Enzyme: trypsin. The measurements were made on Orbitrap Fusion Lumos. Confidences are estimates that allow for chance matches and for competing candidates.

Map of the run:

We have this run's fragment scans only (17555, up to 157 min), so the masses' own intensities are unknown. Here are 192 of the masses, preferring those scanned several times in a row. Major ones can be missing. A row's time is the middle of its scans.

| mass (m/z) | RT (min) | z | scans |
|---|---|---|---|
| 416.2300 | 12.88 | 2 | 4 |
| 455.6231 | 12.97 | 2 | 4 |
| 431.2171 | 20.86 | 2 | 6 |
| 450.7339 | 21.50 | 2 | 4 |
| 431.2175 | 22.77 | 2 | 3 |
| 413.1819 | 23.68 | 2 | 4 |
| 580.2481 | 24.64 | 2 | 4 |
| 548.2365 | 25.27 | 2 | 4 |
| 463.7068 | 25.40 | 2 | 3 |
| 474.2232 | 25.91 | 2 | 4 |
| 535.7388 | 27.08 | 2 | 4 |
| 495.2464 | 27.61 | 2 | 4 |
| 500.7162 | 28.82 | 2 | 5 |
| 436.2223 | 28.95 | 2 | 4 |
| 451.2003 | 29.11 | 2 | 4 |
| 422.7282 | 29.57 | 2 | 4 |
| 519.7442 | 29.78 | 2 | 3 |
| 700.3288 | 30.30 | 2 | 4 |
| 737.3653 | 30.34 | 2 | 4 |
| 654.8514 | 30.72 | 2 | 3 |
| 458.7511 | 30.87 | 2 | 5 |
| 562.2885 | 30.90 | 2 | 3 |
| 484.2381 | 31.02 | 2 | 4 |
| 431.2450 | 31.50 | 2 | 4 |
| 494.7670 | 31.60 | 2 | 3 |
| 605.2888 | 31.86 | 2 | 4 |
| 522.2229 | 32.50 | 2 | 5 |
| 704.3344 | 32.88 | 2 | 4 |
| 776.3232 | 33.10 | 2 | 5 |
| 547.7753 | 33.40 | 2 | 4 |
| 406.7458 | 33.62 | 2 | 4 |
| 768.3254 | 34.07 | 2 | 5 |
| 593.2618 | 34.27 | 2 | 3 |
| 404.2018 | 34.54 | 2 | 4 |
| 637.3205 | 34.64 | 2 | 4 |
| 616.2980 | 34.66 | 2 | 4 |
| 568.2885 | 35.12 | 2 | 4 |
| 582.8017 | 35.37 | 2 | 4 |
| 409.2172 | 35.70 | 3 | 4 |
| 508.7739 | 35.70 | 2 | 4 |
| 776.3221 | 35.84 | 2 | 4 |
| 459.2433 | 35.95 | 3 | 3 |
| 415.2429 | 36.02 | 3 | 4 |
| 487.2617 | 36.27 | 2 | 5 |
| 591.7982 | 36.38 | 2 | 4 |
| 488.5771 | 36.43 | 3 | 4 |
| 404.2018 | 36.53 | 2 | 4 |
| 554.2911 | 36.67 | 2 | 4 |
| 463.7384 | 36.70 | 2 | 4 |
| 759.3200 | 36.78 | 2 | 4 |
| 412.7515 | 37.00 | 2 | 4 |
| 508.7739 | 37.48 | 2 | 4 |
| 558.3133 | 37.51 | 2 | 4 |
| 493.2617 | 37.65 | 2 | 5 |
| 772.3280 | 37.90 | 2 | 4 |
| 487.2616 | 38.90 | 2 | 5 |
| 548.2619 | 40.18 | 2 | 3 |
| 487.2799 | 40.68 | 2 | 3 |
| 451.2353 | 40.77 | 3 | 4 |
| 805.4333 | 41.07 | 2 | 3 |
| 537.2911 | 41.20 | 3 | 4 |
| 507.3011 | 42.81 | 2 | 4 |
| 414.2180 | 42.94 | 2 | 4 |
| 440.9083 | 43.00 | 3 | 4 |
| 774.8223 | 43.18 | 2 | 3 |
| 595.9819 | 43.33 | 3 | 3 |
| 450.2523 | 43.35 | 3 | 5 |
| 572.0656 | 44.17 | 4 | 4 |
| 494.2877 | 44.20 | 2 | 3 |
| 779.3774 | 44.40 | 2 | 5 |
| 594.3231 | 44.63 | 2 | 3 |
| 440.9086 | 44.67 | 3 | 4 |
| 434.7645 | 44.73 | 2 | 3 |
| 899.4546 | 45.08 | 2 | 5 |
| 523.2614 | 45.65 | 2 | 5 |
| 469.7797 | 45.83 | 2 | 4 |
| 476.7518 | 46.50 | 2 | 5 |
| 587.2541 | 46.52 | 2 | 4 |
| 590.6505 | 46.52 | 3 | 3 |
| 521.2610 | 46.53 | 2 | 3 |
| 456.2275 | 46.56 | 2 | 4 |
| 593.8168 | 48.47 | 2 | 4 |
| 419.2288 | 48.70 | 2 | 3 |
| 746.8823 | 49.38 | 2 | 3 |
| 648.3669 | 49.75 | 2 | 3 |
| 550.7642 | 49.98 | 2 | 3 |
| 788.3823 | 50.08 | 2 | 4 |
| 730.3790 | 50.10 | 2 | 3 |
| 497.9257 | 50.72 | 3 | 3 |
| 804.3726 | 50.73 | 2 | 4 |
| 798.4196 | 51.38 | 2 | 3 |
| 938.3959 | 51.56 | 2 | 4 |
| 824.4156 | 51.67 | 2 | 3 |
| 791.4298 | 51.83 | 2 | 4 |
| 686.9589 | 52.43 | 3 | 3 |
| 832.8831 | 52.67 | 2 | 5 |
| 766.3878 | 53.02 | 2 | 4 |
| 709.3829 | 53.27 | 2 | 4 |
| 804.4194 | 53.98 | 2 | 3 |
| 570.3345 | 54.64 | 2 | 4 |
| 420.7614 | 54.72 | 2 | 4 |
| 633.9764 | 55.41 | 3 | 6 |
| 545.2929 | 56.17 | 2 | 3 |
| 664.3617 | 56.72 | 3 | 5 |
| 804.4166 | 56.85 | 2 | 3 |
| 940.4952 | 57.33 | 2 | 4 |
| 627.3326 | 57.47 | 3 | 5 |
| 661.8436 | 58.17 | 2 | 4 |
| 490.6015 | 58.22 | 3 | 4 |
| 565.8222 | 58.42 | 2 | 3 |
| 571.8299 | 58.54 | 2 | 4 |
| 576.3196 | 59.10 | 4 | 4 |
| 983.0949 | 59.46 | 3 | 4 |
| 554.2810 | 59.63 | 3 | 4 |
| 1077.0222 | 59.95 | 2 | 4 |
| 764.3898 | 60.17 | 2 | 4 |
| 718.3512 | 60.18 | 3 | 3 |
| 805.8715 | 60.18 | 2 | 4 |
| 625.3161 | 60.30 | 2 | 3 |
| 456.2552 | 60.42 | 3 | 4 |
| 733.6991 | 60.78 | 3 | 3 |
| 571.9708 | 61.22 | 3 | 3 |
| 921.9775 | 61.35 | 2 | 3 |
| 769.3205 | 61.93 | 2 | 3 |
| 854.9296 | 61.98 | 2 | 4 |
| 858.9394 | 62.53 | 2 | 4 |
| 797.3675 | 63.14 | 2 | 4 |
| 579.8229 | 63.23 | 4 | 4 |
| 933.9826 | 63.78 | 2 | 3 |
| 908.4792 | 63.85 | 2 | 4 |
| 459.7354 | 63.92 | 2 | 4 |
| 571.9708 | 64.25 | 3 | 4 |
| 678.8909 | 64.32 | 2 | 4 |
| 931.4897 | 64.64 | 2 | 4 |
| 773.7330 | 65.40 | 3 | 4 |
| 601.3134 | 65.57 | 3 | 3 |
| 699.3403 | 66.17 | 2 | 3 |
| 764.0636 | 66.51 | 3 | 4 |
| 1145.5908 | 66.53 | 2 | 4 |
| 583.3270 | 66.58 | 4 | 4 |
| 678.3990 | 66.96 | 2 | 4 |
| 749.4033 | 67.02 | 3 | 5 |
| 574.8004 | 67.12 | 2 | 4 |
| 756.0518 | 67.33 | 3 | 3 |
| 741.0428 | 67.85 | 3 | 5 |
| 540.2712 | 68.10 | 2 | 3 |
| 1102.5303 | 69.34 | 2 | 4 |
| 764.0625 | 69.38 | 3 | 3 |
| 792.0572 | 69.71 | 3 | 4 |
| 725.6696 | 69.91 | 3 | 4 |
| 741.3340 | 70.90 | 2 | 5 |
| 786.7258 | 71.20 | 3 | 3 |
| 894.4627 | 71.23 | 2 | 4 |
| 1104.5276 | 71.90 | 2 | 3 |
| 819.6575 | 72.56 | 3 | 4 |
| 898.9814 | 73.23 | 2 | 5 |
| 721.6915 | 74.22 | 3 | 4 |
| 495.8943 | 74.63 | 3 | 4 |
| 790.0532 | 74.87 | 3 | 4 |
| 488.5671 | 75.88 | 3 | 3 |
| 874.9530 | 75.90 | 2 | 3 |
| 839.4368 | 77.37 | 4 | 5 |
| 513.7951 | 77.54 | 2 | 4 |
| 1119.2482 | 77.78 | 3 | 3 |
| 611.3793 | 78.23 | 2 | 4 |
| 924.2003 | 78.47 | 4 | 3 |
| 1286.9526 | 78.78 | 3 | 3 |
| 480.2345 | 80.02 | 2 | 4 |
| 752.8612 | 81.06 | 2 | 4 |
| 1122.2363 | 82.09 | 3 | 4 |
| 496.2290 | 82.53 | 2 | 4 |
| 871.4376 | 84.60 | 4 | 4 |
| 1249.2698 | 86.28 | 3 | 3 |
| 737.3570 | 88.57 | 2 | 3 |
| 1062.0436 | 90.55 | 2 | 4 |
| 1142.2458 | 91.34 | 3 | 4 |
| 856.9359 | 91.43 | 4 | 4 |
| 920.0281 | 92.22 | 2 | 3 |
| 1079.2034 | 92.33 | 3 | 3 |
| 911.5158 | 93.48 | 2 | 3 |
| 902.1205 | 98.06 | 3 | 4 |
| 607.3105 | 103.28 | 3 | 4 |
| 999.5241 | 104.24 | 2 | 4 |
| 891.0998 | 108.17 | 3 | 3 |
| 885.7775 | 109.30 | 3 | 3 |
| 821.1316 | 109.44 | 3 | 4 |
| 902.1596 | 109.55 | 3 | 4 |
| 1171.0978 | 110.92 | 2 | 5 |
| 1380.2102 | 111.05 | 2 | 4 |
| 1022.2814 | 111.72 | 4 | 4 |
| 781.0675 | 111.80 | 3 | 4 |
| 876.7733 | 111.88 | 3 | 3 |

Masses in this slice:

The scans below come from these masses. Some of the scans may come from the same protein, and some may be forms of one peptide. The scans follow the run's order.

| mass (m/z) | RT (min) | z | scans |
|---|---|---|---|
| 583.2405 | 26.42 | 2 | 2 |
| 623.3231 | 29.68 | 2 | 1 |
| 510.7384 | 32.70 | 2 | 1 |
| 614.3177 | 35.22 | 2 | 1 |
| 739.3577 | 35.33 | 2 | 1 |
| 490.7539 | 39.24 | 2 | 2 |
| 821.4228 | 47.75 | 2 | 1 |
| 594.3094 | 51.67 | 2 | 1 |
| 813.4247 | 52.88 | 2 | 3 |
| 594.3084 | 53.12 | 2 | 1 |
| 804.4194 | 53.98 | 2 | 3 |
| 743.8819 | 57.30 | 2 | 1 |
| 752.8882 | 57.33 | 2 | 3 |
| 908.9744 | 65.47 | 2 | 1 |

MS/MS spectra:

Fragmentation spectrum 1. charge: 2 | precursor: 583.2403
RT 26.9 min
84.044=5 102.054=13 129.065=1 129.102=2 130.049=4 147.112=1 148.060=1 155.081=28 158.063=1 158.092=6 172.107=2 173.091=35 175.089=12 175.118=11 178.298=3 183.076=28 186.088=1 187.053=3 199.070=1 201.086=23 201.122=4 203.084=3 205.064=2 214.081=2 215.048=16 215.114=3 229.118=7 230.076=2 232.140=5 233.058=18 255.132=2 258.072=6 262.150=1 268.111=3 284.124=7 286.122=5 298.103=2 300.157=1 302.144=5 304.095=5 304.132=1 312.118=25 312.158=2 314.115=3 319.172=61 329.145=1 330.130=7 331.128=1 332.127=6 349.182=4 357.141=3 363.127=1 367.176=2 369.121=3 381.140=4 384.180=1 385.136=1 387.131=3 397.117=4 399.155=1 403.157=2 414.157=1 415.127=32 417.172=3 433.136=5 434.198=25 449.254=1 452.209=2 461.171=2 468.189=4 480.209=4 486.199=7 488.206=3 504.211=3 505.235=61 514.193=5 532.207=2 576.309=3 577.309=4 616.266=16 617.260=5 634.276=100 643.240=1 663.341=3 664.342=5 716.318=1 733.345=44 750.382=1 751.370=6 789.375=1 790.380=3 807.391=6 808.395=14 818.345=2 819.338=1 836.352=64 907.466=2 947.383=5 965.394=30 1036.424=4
Candidate peptides:
1. EAECVEADSGR [almost certain, 99%]
Assignments: 84.044 = immonium E-H2O, 102.054 = a1, 158.092 = y1-NH3, 173.091 = a2, 175.089 = int CV-CO, 175.118 = y1, 183.076 = b2-H2O, 201.086 = b2, 201.122 = int VE-CO, 203.084 = int CV, 205.064 = int EC-CO, 215.048 = int EC-H2O, 215.114 = y2-NH3, 229.118 = int VE, 232.140 = y2, 233.058 = int EC, 302.144 = y3-NH3, 304.095 = int AEC, 312.118 = b3-H2O, 314.115 = int ECV-H2O, 319.172 = y3, 330.130 = b3, 332.127 = int ECV, 367.176 = y7++, 415.127 = b4-H2O, 417.172 = y4-NH3, 433.136 = b4, 434.198 = y4, 461.171 = int ECVE, 488.206 = y5-NH3, 504.211 = a5, 505.235 = y5, 514.193 = b5-H2O, 532.207 = b5, 616.266 = y6-H2O, 634.276 = y6, 643.240 = b6-H2O, 716.318 = y7-NH3, 733.345 = y7, 818.345 = y8-H2O, 836.352 = y8, 947.383 = y9-H2O, 965.394 = y9, 1036.424 = y10

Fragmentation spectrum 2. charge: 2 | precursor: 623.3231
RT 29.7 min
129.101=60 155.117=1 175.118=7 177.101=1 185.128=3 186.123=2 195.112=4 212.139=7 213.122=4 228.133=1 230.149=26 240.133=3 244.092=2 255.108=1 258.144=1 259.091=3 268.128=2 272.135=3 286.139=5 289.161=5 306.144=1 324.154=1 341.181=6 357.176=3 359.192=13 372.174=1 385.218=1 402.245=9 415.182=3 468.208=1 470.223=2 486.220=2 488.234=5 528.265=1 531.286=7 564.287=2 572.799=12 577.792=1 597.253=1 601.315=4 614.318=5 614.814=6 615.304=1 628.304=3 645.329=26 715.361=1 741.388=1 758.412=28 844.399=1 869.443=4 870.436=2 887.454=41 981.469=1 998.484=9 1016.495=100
Candidate peptides:
1. TKEEINELNR [almost certain, 99%]
Assignments: 175.118 = y1, 212.139 = b2-H2O, 213.122 = b2-NH3, 228.133 = int IN, 230.149 = b2, 240.133 = int KE-H2O, 244.092 = int NE, 258.144 = int KE, 259.091 = int EE, 272.135 = y2-NH3, 289.161 = y2, 341.181 = b3-H2O, 357.176 = int EIN, 359.192 = b3, 372.174 = int EEI, 385.218 = y3-NH3, 402.245 = y3, 470.223 = b4-H2O, 486.220 = int EEIN, 488.234 = b4, 531.286 = y4, 564.287 = y9-NH3++, 572.799 = y9++, 601.315 = b5, 614.318 = precursor-H2O++, 614.814 = precursor-NH3++, 628.304 = y5-NH3, 645.329 = y5, 715.361 = b6, 741.388 = y6-NH3, 758.412 = y6, 844.399 = b7, 869.443 = y7-H2O, 870.436 = y7-NH3, 887.454 = y7, 998.484 = y8-H2O, 1016.495 = y8

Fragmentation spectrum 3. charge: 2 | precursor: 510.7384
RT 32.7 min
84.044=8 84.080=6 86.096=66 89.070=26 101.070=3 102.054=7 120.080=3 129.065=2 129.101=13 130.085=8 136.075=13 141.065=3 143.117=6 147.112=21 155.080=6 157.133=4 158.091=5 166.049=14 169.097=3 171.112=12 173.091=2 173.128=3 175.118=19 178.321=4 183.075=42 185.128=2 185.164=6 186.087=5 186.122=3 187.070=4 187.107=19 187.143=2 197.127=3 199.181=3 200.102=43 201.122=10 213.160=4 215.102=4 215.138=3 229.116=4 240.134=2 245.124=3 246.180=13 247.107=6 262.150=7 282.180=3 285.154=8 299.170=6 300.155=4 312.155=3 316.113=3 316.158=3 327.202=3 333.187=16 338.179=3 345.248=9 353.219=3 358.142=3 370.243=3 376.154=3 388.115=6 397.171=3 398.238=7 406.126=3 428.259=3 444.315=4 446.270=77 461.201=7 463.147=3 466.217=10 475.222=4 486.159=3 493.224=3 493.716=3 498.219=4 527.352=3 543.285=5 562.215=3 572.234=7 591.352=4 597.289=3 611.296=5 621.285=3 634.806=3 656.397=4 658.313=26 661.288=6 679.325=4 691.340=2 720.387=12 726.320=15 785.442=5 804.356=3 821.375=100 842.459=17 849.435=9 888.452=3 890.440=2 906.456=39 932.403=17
Candidate peptides:
1. AQYDD(-18.01)IASR [more likely than not, 80%]
2. AQYD(-18.01)DIASR [less likely, 5%]
Too few site-determining ions to place the modification firmly.
Assignments for the first candidate: 84.044 = immonium Q-NH3, 86.096 = immonium L/I, 101.070 = immonium Q, 136.075 = immonium Y, 157.133 = int IA-CO, 158.091 = y1-NH3, 175.118 = y1, 183.075 = b2-NH3, 185.128 = int IA, 200.102 = b2, 245.124 = y2-NH3, 262.150 = y2, 316.158 = y3-NH3, 333.187 = y3, 397.171 = int DD(-18.01)IA, 428.259 = y4-H2O, 446.270 = y4, 466.217 = y8-H2O++, 475.222 = y8++, 543.285 = y5, 658.313 = y6, 804.356 = y7-NH3, 821.375 = y7, 932.403 = y8-NH3

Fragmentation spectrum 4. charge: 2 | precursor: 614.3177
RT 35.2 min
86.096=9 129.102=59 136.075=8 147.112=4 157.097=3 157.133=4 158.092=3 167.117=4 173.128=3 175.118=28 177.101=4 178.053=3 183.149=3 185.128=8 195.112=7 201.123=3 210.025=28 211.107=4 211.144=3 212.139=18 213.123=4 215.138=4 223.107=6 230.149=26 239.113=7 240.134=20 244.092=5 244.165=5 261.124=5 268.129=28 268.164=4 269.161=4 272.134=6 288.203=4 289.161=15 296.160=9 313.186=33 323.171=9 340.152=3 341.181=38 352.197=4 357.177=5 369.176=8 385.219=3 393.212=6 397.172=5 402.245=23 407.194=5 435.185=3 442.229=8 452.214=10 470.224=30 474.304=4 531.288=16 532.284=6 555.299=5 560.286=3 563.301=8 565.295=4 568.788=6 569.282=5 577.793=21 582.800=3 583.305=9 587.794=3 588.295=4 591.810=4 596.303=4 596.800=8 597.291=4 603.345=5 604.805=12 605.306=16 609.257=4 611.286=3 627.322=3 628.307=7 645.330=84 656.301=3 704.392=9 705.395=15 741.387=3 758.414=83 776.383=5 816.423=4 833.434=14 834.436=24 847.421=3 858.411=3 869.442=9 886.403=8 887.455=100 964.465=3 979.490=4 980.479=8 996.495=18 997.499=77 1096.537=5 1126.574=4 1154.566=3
Relative to scan 2, this peptide measures about 18.01 Da lighter. The peaks in common include scan 2's b2, y1, y2, y3, y4, y5, y6 and y7. Moved by the same mass: scan 2's b3 to 341.181, b4 to 470.224, b5 to 583.305.
Candidate peptides:
1. TKE(-18.01)EINELNR [highly likely, 85%]
2. something unlisted [less likely, 15%]
Assignments: 86.096 = immonium L/I, 158.092 = y1-NH3, 175.118 = y1, 212.139 = b2-H2O, 213.123 = b2-NH3, 230.149 = b2, 240.134 = int KE(-18.01), 244.092 = int NE, 272.134 = y2-NH3, 289.161 = y2, 313.186 = a3, 323.171 = y5++, 341.181 = b3, 357.177 = int EIN, 369.176 = int KE(-18.01)E, 385.219 = y3-NH3, 402.245 = y3, 442.229 = a4, 452.214 = b4-H2O, 470.224 = b4, 531.288 = y4, 565.295 = b5-H2O, 583.305 = b5, 627.322 = y5-H2O, 628.307 = y5-NH3, 645.330 = y5, 741.387 = y6-NH3, 758.414 = y6, 869.442 = y7-H2O, 887.455 = y7, 980.479 = y8-H2O, 1126.574 = y9

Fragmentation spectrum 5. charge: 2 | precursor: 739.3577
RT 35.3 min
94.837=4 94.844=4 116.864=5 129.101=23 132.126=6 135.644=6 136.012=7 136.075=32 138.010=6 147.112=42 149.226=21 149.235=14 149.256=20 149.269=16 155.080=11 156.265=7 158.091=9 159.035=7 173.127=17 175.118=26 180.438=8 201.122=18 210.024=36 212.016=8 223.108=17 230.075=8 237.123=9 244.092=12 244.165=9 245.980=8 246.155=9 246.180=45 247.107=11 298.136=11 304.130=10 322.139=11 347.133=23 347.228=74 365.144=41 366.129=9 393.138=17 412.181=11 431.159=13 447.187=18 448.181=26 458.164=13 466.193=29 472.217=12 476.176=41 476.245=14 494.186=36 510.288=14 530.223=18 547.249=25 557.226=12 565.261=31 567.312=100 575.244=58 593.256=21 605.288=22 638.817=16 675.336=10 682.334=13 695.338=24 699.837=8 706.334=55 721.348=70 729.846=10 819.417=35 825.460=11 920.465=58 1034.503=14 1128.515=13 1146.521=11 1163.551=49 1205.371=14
Candidate peptides:
1. NSLENTLTESE(+14.02)AR [highly likely, 85%]
2. something unlisted [less likely, 15%]
Assignments: 158.091 = y1-NH3, 175.118 = y1, 246.155 = y2, 298.136 = b3-NH3, 476.245 = y4, 605.288 = y5, 638.817 = y11++, 682.334 = y12++, 706.334 = y6, 819.417 = y7, 920.465 = y8, 1034.503 = y9, 1146.521 = y10-NH3, 1163.551 = y10

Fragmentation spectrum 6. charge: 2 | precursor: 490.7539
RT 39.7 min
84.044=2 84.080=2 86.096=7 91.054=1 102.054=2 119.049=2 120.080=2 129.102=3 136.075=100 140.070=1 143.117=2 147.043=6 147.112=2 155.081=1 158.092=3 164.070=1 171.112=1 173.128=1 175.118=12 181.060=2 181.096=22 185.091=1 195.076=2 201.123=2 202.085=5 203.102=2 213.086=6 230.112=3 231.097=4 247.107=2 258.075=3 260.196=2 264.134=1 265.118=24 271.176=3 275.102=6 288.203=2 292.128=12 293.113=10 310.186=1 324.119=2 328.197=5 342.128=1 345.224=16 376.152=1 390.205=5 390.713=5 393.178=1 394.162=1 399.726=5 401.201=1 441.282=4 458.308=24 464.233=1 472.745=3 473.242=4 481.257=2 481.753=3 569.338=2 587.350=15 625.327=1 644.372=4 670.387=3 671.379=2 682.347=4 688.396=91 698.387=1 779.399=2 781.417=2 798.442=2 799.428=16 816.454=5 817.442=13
Candidate peptides:
1. YETELGLR [almost certain, 99%]
Assignments: 84.044 = immonium E-H2O, 86.096 = immonium L/I, 102.054 = immonium E, 136.075 = immonium Y, 143.117 = int LG-CO, 158.092 = y1-NH3, 171.112 = int LG, 175.118 = y1, 203.102 = int ET-CO, 213.086 = int ET-H2O, 231.097 = int ET, 265.118 = a2, 271.176 = y2-NH3, 275.102 = b2-H2O, 288.203 = y2, 293.113 = b2, 328.197 = y3-NH3, 345.224 = y3, 376.152 = b3-H2O, 394.162 = b3, 401.201 = int TELG, 441.282 = y4-NH3, 458.308 = y4, 481.753 = precursor-H2O++, 569.338 = y5-H2O, 587.350 = y5, 670.387 = y6-H2O, 688.396 = y6, 799.428 = y7-H2O, 817.442 = y7

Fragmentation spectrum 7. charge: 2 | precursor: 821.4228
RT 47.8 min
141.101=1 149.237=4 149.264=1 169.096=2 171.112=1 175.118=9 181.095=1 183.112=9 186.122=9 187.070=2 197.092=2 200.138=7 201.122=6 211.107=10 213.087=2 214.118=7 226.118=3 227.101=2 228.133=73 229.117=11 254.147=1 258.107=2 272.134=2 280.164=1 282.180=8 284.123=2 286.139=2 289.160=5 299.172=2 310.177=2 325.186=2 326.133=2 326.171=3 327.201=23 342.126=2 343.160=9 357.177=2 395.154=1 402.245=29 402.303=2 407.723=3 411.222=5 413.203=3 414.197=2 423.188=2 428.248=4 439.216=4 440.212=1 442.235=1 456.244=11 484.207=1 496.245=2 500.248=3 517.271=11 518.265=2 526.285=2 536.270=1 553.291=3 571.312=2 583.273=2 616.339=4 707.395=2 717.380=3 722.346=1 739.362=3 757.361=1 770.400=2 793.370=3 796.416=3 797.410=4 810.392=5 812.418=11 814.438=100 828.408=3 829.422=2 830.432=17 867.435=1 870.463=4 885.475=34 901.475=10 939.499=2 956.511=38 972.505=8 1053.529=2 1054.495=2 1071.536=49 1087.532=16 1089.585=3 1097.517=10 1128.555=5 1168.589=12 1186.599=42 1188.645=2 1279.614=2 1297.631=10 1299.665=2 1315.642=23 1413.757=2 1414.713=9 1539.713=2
Candidate peptides: no peptide assigned

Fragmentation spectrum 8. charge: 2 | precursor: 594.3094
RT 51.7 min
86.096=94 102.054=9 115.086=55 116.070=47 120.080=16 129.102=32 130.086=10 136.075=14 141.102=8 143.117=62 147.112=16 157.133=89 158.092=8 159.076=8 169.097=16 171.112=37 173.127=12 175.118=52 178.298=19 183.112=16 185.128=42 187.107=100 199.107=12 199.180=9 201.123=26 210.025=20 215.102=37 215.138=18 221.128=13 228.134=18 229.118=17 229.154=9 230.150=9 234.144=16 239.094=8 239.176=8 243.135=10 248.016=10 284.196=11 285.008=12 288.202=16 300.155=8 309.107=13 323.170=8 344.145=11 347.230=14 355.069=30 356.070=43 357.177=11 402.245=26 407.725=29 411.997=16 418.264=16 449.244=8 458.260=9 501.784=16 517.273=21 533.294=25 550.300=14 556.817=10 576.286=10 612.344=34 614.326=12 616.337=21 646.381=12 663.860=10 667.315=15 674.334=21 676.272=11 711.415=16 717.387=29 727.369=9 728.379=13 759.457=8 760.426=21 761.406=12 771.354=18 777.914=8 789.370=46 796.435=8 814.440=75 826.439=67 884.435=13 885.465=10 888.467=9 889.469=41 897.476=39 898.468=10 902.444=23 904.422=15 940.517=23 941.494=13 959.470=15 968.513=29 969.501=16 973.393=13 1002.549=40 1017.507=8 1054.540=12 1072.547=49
Candidate peptides:
1. GLLESEDSKLP [less likely, 25%]
2. something unlisted [more likely than not, 75%]
Assignments: 86.096 = immonium L/I, 102.054 = immonium E, 116.070 = y1, 143.117 = a2, 171.112 = b2, 229.154 = y2, 284.196 = b3, 904.422 = y8, 959.470 = b9, 1017.507 = y9, 1054.540 = b10-H2O, 1072.547 = b10

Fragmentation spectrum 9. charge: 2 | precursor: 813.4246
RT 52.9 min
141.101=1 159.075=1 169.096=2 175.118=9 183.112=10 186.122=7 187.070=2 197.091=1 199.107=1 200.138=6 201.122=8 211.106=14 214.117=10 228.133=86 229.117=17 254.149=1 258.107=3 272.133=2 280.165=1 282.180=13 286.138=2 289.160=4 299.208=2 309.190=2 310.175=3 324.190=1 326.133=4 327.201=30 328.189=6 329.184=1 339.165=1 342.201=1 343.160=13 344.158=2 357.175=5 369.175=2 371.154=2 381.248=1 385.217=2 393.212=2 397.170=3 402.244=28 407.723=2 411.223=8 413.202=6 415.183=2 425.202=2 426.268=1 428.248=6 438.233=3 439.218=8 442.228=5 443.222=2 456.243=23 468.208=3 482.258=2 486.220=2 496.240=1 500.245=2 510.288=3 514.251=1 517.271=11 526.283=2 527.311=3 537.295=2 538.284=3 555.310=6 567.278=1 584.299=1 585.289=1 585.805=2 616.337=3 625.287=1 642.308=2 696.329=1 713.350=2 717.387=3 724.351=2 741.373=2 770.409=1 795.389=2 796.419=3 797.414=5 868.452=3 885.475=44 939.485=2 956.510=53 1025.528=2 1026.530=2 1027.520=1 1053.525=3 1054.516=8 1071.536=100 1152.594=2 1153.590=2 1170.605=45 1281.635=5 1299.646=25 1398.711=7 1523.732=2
Candidate peptides:
1. LNVEVDAAPTVDLNR [almost certain, 99%]
Assignments: 141.101 = int AP-CO, 159.075 = int DA-CO, 169.096 = int AP, 175.118 = y1, 183.112 = int TV-H2O, 186.122 = int NV-CO, 187.070 = int DA, 199.107 = int PT, 200.138 = a2, 201.122 = int TV, 211.106 = b2-NH3, 214.117 = int NV, 228.133 = b2, 229.117 = int VE, 258.107 = int DAA, 272.133 = y2-NH3, 286.138 = int VDA, 289.160 = y2, 299.208 = a3, 309.190 = b3-H2O, 310.175 = b3-NH3, 327.201 = b3, 343.160 = int NVE, 357.175 = int VDAA, 385.217 = y3-NH3, 402.244 = y3, 407.723 = y7++, 413.202 = int PTVD, 415.183 = int EVDA, 428.248 = a4, 438.233 = b4-H2O, 439.218 = b4-NH3, 442.228 = int NVEV, 456.243 = b4, 500.245 = y4-NH3, 517.271 = y4, 526.283 = int PTVDL, 537.295 = b5-H2O, 538.284 = b5-NH3, 555.310 = b5, 585.805 = y11++, 616.337 = y5, 717.387 = y6, 724.351 = b7-NH3, 741.373 = b7, 795.389 = b8-NH3, 796.419 = y7-H2O, 797.414 = y7-NH3, 868.452 = y8-NH3, 885.475 = y8, 939.485 = y9-NH3, 956.510 = y9, 1053.525 = y10-H2O, 1054.516 = y10-NH3, 1071.536 = y10, 1152.594 = y11-H2O, 1153.590 = y11-H2O 13C, 1170.605 = y11, 1281.635 = y12-H2O, 1299.646 = y12, 1398.711 = y13

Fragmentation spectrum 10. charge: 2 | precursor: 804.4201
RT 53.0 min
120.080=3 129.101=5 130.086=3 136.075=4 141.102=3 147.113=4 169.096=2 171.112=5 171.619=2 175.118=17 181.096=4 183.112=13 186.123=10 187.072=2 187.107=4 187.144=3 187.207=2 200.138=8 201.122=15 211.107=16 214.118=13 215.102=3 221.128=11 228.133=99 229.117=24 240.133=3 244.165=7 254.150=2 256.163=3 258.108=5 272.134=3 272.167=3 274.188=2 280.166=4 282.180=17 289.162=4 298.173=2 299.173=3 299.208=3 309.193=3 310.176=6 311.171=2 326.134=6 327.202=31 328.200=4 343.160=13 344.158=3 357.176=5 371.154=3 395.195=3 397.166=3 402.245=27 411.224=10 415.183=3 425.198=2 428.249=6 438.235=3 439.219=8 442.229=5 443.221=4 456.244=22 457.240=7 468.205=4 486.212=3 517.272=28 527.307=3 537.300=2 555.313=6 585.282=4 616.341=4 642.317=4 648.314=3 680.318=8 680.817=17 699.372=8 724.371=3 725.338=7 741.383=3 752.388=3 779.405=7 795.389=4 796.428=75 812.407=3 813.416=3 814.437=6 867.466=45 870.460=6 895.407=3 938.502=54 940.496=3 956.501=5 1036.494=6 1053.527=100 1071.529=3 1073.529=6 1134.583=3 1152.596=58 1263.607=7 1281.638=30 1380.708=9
Compared with scan 9, this peptide measures about 18.01 Da lighter. Recurring here: scan 9's b3, b4, b5, y1, y2, y3, y4 and y5. Shifted by that mass: that scan's y6 to 699.372, y8 to 867.466, y9 to 938.502, y10 to 1053.527, y11 to 1152.596.
Candidate peptides:
1. LNVEVDAAPT(-18.01)VDLNR [highly likely, 90%]
Assignments: 141.102 = int AP-CO, 169.096 = int AP, 175.118 = y1, 181.096 = int PT(-18.01), 183.112 = int T(-18.01)V, 186.123 = int NV-CO, 187.072 = int DA, 187.107 = int VD-CO, 200.138 = a2, 201.122 = int VE-CO, 211.107 = b2-NH3, 214.118 = int NV, 215.102 = int VD, 228.133 = b2, 229.117 = int VE, 240.133 = int AAP, 258.108 = int DAA, 272.134 = y2-NH3, 280.166 = int PT(-18.01)V, 289.162 = y2, 299.208 = a3, 309.193 = b3-H2O, 310.176 = b3-NH3, 327.202 = b3, 343.160 = int NVE, 357.176 = int VDAA, 395.195 = int PT(-18.01)VD, 402.245 = y3, 411.224 = int T(-18.01)VDL, 415.183 = int EVDA, 428.249 = a4, 438.235 = b4-H2O, 439.219 = b4-NH3, 442.229 = int NVEV, 456.244 = b4, 517.272 = y4, 537.300 = b5-H2O, 555.313 = b5, 616.341 = y5, 699.372 = y6, 779.405 = y7-NH3, 795.389 = b8-NH3, 796.428 = y7, 812.407 = b8, 813.416 = b8 13C, 867.466 = y8, 938.502 = y9, 1036.494 = y10-NH3, 1053.527 = y10, 1134.583 = y11-H2O, 1152.596 = y11, 1281.638 = y12, 1380.708 = y13

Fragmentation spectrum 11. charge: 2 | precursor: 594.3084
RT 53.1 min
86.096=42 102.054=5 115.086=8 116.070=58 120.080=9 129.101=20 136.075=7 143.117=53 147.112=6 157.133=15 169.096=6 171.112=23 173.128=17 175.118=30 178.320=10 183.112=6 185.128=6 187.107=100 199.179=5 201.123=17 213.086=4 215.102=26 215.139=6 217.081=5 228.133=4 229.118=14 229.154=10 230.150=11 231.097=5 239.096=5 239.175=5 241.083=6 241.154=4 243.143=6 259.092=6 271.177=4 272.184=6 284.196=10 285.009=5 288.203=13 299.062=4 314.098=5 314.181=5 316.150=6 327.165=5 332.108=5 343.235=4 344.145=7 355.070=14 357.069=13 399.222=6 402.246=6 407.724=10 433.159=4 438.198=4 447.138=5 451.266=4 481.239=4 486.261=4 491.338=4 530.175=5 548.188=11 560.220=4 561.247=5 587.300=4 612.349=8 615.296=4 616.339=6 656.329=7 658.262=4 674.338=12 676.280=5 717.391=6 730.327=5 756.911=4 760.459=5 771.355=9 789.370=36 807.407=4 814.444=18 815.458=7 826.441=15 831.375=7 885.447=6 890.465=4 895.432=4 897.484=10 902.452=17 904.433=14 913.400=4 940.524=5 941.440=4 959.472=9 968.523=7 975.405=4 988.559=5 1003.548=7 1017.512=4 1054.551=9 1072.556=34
Candidate peptides:
1. GLLESEDSKLP [highly likely, 95%]
Assignments: 86.096 = immonium L/I, 102.054 = immonium E, 116.070 = y1, 143.117 = a2, 171.112 = b2, 229.154 = y2, 284.196 = b3, 314.098 = int SED-H2O, 332.108 = int SED, 831.375 = b8, 904.433 = y8, 941.440 = b9-H2O, 959.472 = b9, 1017.512 = y9, 1054.551 = b10-H2O, 1072.556 = b10

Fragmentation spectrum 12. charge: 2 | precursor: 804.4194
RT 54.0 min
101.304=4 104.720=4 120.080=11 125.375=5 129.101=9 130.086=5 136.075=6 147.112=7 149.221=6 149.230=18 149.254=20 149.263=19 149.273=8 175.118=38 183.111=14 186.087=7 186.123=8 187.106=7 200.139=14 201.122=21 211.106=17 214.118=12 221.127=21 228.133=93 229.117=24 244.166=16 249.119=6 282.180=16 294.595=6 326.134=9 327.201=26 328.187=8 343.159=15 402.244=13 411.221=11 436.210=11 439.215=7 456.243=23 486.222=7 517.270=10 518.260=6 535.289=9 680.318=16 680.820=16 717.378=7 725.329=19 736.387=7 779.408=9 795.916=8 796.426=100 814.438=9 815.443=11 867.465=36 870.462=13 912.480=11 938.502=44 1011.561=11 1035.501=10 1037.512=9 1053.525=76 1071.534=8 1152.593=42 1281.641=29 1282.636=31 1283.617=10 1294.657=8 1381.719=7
Candidate peptides: unknown

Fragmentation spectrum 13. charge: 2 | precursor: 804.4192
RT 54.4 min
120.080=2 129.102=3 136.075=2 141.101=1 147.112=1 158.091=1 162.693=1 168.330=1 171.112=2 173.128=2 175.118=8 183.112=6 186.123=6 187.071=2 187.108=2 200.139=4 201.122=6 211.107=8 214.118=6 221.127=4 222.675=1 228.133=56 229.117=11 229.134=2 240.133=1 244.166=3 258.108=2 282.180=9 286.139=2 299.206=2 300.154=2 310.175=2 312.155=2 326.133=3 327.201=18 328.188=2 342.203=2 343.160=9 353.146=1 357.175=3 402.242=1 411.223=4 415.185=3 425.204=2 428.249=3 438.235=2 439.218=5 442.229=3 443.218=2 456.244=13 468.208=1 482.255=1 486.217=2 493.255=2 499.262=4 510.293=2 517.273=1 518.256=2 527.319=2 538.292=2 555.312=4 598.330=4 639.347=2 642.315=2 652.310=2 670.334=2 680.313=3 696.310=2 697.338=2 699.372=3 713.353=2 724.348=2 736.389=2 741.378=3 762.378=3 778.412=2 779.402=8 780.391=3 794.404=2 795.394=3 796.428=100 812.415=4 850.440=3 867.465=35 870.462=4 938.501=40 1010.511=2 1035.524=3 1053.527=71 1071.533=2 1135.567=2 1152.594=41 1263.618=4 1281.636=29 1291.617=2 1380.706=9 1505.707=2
Same precursor as scan 10. A modification may sit on another residue here, which would move the fragments between the two sites. Shared peaks include that scan's y6, y7, y8, y9, y10, y11, y12 and y13.
Candidate peptides:
1. LNVEVDAAPTVD(-18.01)LNR [more likely than not, 80%]
2. LNVEVDAAPT(-18.01)VDLNR [less likely, 5%]
3. something unlisted [less likely, 15%]
Too few site-determining ions to place the modification firmly.
Assignments for the first candidate: 158.091 = y1-NH3, 173.128 = int TV-CO, 175.118 = y1, 183.112 = int TV-H2O, 186.123 = int NV-CO, 187.071 = int DA, 200.139 = a2, 201.122 = int TV, 211.107 = b2-NH3, 214.118 = int NV, 228.133 = b2, 229.117 = int VE, 240.133 = int AAP, 258.108 = int DAA, 286.139 = int VDA, 299.206 = a3, 310.175 = b3-NH3, 327.201 = b3, 328.188 = int VEV, 343.160 = int NVE, 357.175 = int VDAA, 402.242 = y3, 411.223 = int TVD(-18.01)L, 428.249 = a4, 438.235 = b4-H2O, 439.218 = b4-NH3, 442.229 = int NVEV, 456.244 = b4, 499.262 = y4, 518.256 = y10-H2O++, 527.319 = a5, 555.312 = b5, 598.330 = y5, 670.334 = b6, 699.372 = y6, 724.348 = b7-NH3, 741.378 = b7, 778.412 = y7-H2O, 779.402 = y7-NH3, 794.404 = b8-H2O, 795.394 = b8-NH3, 796.428 = y7, 812.415 = b8, 850.440 = y8-NH3, 867.465 = y8, 938.501 = y9, 1010.511 = b10, 1035.524 = y10-H2O, 1053.527 = y10, 1135.567 = y11-NH3, 1152.594 = y11, 1263.618 = y12-H2O, 1281.636 = y12, 1380.706 = y13

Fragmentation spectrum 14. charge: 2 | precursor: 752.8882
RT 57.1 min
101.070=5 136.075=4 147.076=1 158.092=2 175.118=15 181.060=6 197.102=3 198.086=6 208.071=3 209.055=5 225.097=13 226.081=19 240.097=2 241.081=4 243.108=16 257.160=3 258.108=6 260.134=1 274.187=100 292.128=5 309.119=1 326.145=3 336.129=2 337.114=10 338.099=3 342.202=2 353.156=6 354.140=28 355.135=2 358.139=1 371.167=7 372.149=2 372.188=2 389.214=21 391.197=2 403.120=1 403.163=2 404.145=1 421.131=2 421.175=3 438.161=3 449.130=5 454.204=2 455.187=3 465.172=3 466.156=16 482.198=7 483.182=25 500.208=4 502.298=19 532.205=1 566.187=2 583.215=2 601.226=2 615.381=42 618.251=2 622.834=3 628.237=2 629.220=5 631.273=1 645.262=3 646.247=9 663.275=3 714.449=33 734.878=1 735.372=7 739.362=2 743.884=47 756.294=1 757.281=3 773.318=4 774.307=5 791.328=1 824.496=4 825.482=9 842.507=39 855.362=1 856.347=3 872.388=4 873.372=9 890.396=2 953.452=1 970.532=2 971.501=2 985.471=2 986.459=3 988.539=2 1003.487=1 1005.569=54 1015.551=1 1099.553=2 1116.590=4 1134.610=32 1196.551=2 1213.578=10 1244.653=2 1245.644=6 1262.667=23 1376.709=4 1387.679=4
Candidate peptides:
1. QNQEYQVLLDVR [almost certain, 99%]
Assignments: 101.070 = a1, 136.075 = immonium Y, 158.092 = y1-NH3, 175.118 = y1, 225.097 = b2-H2O, 226.081 = b2-NH3, 240.097 = int QE-H2O, 243.108 = b2, 257.160 = y2-NH3, 258.108 = int QE, 274.187 = y2, 292.128 = int YQ, 342.202 = int LLD, 353.156 = b3-H2O, 354.140 = b3-NH3, 371.167 = b3, 372.149 = int NQE, 372.188 = y3-NH3, 389.214 = y3, 391.197 = int YQV, 482.198 = b4-H2O, 483.182 = b4-NH3, 500.208 = b4, 502.298 = y4, 615.381 = y5, 622.834 = y10-H2O++, 645.262 = b5-H2O, 646.247 = b5-NH3, 663.275 = b5, 714.449 = y6, 743.884 = precursor-H2O++, 773.318 = b6-H2O, 774.307 = b6-NH3, 791.328 = b6, 824.496 = y7-H2O, 825.482 = y7-NH3, 842.507 = y7, 872.388 = b7-H2O, 873.372 = b7-NH3, 890.396 = b7, 985.471 = b8-H2O, 986.459 = b8-NH3, 988.539 = y8-NH3, 1003.487 = b8, 1005.569 = y8, 1134.610 = y9, 1213.578 = b10-H2O, 1244.653 = y10-H2O, 1245.644 = y10-NH3, 1262.667 = y10, 1376.709 = y11

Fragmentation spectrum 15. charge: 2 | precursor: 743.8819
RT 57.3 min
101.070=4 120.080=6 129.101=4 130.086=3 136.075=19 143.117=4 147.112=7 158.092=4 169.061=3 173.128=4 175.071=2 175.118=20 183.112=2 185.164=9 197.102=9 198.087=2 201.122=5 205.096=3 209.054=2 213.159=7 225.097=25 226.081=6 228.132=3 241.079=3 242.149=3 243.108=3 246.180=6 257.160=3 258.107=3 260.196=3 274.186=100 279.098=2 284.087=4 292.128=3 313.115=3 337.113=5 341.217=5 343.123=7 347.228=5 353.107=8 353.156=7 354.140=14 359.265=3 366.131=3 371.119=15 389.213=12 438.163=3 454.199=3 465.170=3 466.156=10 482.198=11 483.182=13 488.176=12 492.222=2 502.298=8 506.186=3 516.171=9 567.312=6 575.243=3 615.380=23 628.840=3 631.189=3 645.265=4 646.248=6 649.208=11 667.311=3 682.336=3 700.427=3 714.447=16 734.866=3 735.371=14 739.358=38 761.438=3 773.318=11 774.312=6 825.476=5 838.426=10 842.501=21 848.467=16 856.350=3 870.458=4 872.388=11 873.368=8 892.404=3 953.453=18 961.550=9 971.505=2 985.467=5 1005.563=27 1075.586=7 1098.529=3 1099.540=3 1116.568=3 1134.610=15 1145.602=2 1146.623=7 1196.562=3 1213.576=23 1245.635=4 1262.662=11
Relative to scan 14, the neutral mass is about 18.01 Da lighter. Recurring here: that scan's y1, y2, y3, y4, y5, y6, y7 and y8. Moved by the same mass: that scan's b4 to 482.198, b5 to 645.265, b6 to 773.318, b7 to 872.388, b8 to 985.467.
Candidate peptides:
1. QNQE(-18.01)YQVLLDVR [more likely than not, 80%]
2. something unlisted [less likely, 20%]
Assignments: 101.070 = a1, 136.075 = immonium Y, 158.092 = y1-NH3, 175.118 = y1, 185.164 = int VL-CO, 213.159 = int VL, 225.097 = b2-H2O, 226.081 = b2-NH3, 228.132 = int QV, 243.108 = b2, 257.160 = y2-NH3, 274.186 = y2, 292.128 = int YQ, 341.217 = int QVL, 353.156 = b3-H2O, 354.140 = b3-NH3, 389.213 = y3, 454.199 = a4, 465.170 = b4-NH3, 482.198 = b4, 502.298 = y4, 615.380 = y5, 645.265 = b5, 714.447 = y6, 735.371 = precursor-NH3++, 773.318 = b6, 825.476 = y7-NH3, 842.501 = y7, 872.388 = b7, 985.467 = b8, 1005.563 = y8, 1196.562 = b10-NH3, 1213.576 = b10

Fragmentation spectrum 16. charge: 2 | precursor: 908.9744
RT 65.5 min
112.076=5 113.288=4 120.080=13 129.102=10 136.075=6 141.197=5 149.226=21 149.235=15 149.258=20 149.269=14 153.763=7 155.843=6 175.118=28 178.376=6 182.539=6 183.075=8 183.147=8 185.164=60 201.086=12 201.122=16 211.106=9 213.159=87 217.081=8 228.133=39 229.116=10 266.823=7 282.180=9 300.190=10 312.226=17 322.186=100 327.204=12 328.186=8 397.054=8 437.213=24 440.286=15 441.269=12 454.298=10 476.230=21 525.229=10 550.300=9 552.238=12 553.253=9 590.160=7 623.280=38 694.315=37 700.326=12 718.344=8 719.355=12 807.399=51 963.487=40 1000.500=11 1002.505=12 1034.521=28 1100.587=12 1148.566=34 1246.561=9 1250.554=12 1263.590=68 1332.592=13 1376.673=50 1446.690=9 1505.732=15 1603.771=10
Candidate peptides:
1. VVLEIDNARLAADDFR [almost certain, 98%]
Assignments: 120.080 = immonium F, 175.118 = y1, 185.164 = int VL-CO, 201.122 = int ID-CO, 213.159 = int VL, 229.116 = int ID, 312.226 = b3, 322.186 = y2, 437.213 = y3, 441.269 = b4, 552.238 = y4, 623.280 = y5, 694.315 = y6, 807.399 = y7, 963.487 = y8, 1034.521 = y9, 1148.566 = y10, 1246.561 = y11-NH3, 1263.590 = y11, 1376.673 = y12, 1505.732 = y13

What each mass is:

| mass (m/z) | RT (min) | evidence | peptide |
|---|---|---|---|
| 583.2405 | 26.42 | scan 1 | EAECVEADSGR |
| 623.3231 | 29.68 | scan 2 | TKEEINELNR |
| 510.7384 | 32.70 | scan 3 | AQYDD(-18.01)IASR (site uncertain) |
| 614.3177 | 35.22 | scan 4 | TKE(-18.01)EINELNR |
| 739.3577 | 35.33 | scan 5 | NSLENTLTESE(+14.02)AR |
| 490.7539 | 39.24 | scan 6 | YETELGLR |
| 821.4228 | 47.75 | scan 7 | unknown |
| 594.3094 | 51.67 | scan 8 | GLLESEDSKLP (only a guess) |
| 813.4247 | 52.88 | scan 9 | LNVEVDAAPTVDLNR |
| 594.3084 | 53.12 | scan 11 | GLLESEDSKLP |
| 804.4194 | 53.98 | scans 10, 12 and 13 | LNVEVDAAPT(-18.01)VDLNR |
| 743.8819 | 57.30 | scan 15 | QNQE(-18.01)YQVLLDVR (uncertain) |
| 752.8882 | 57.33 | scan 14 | QNQEYQVLLDVR |
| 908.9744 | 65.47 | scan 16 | VVLEIDNARLAADDFR |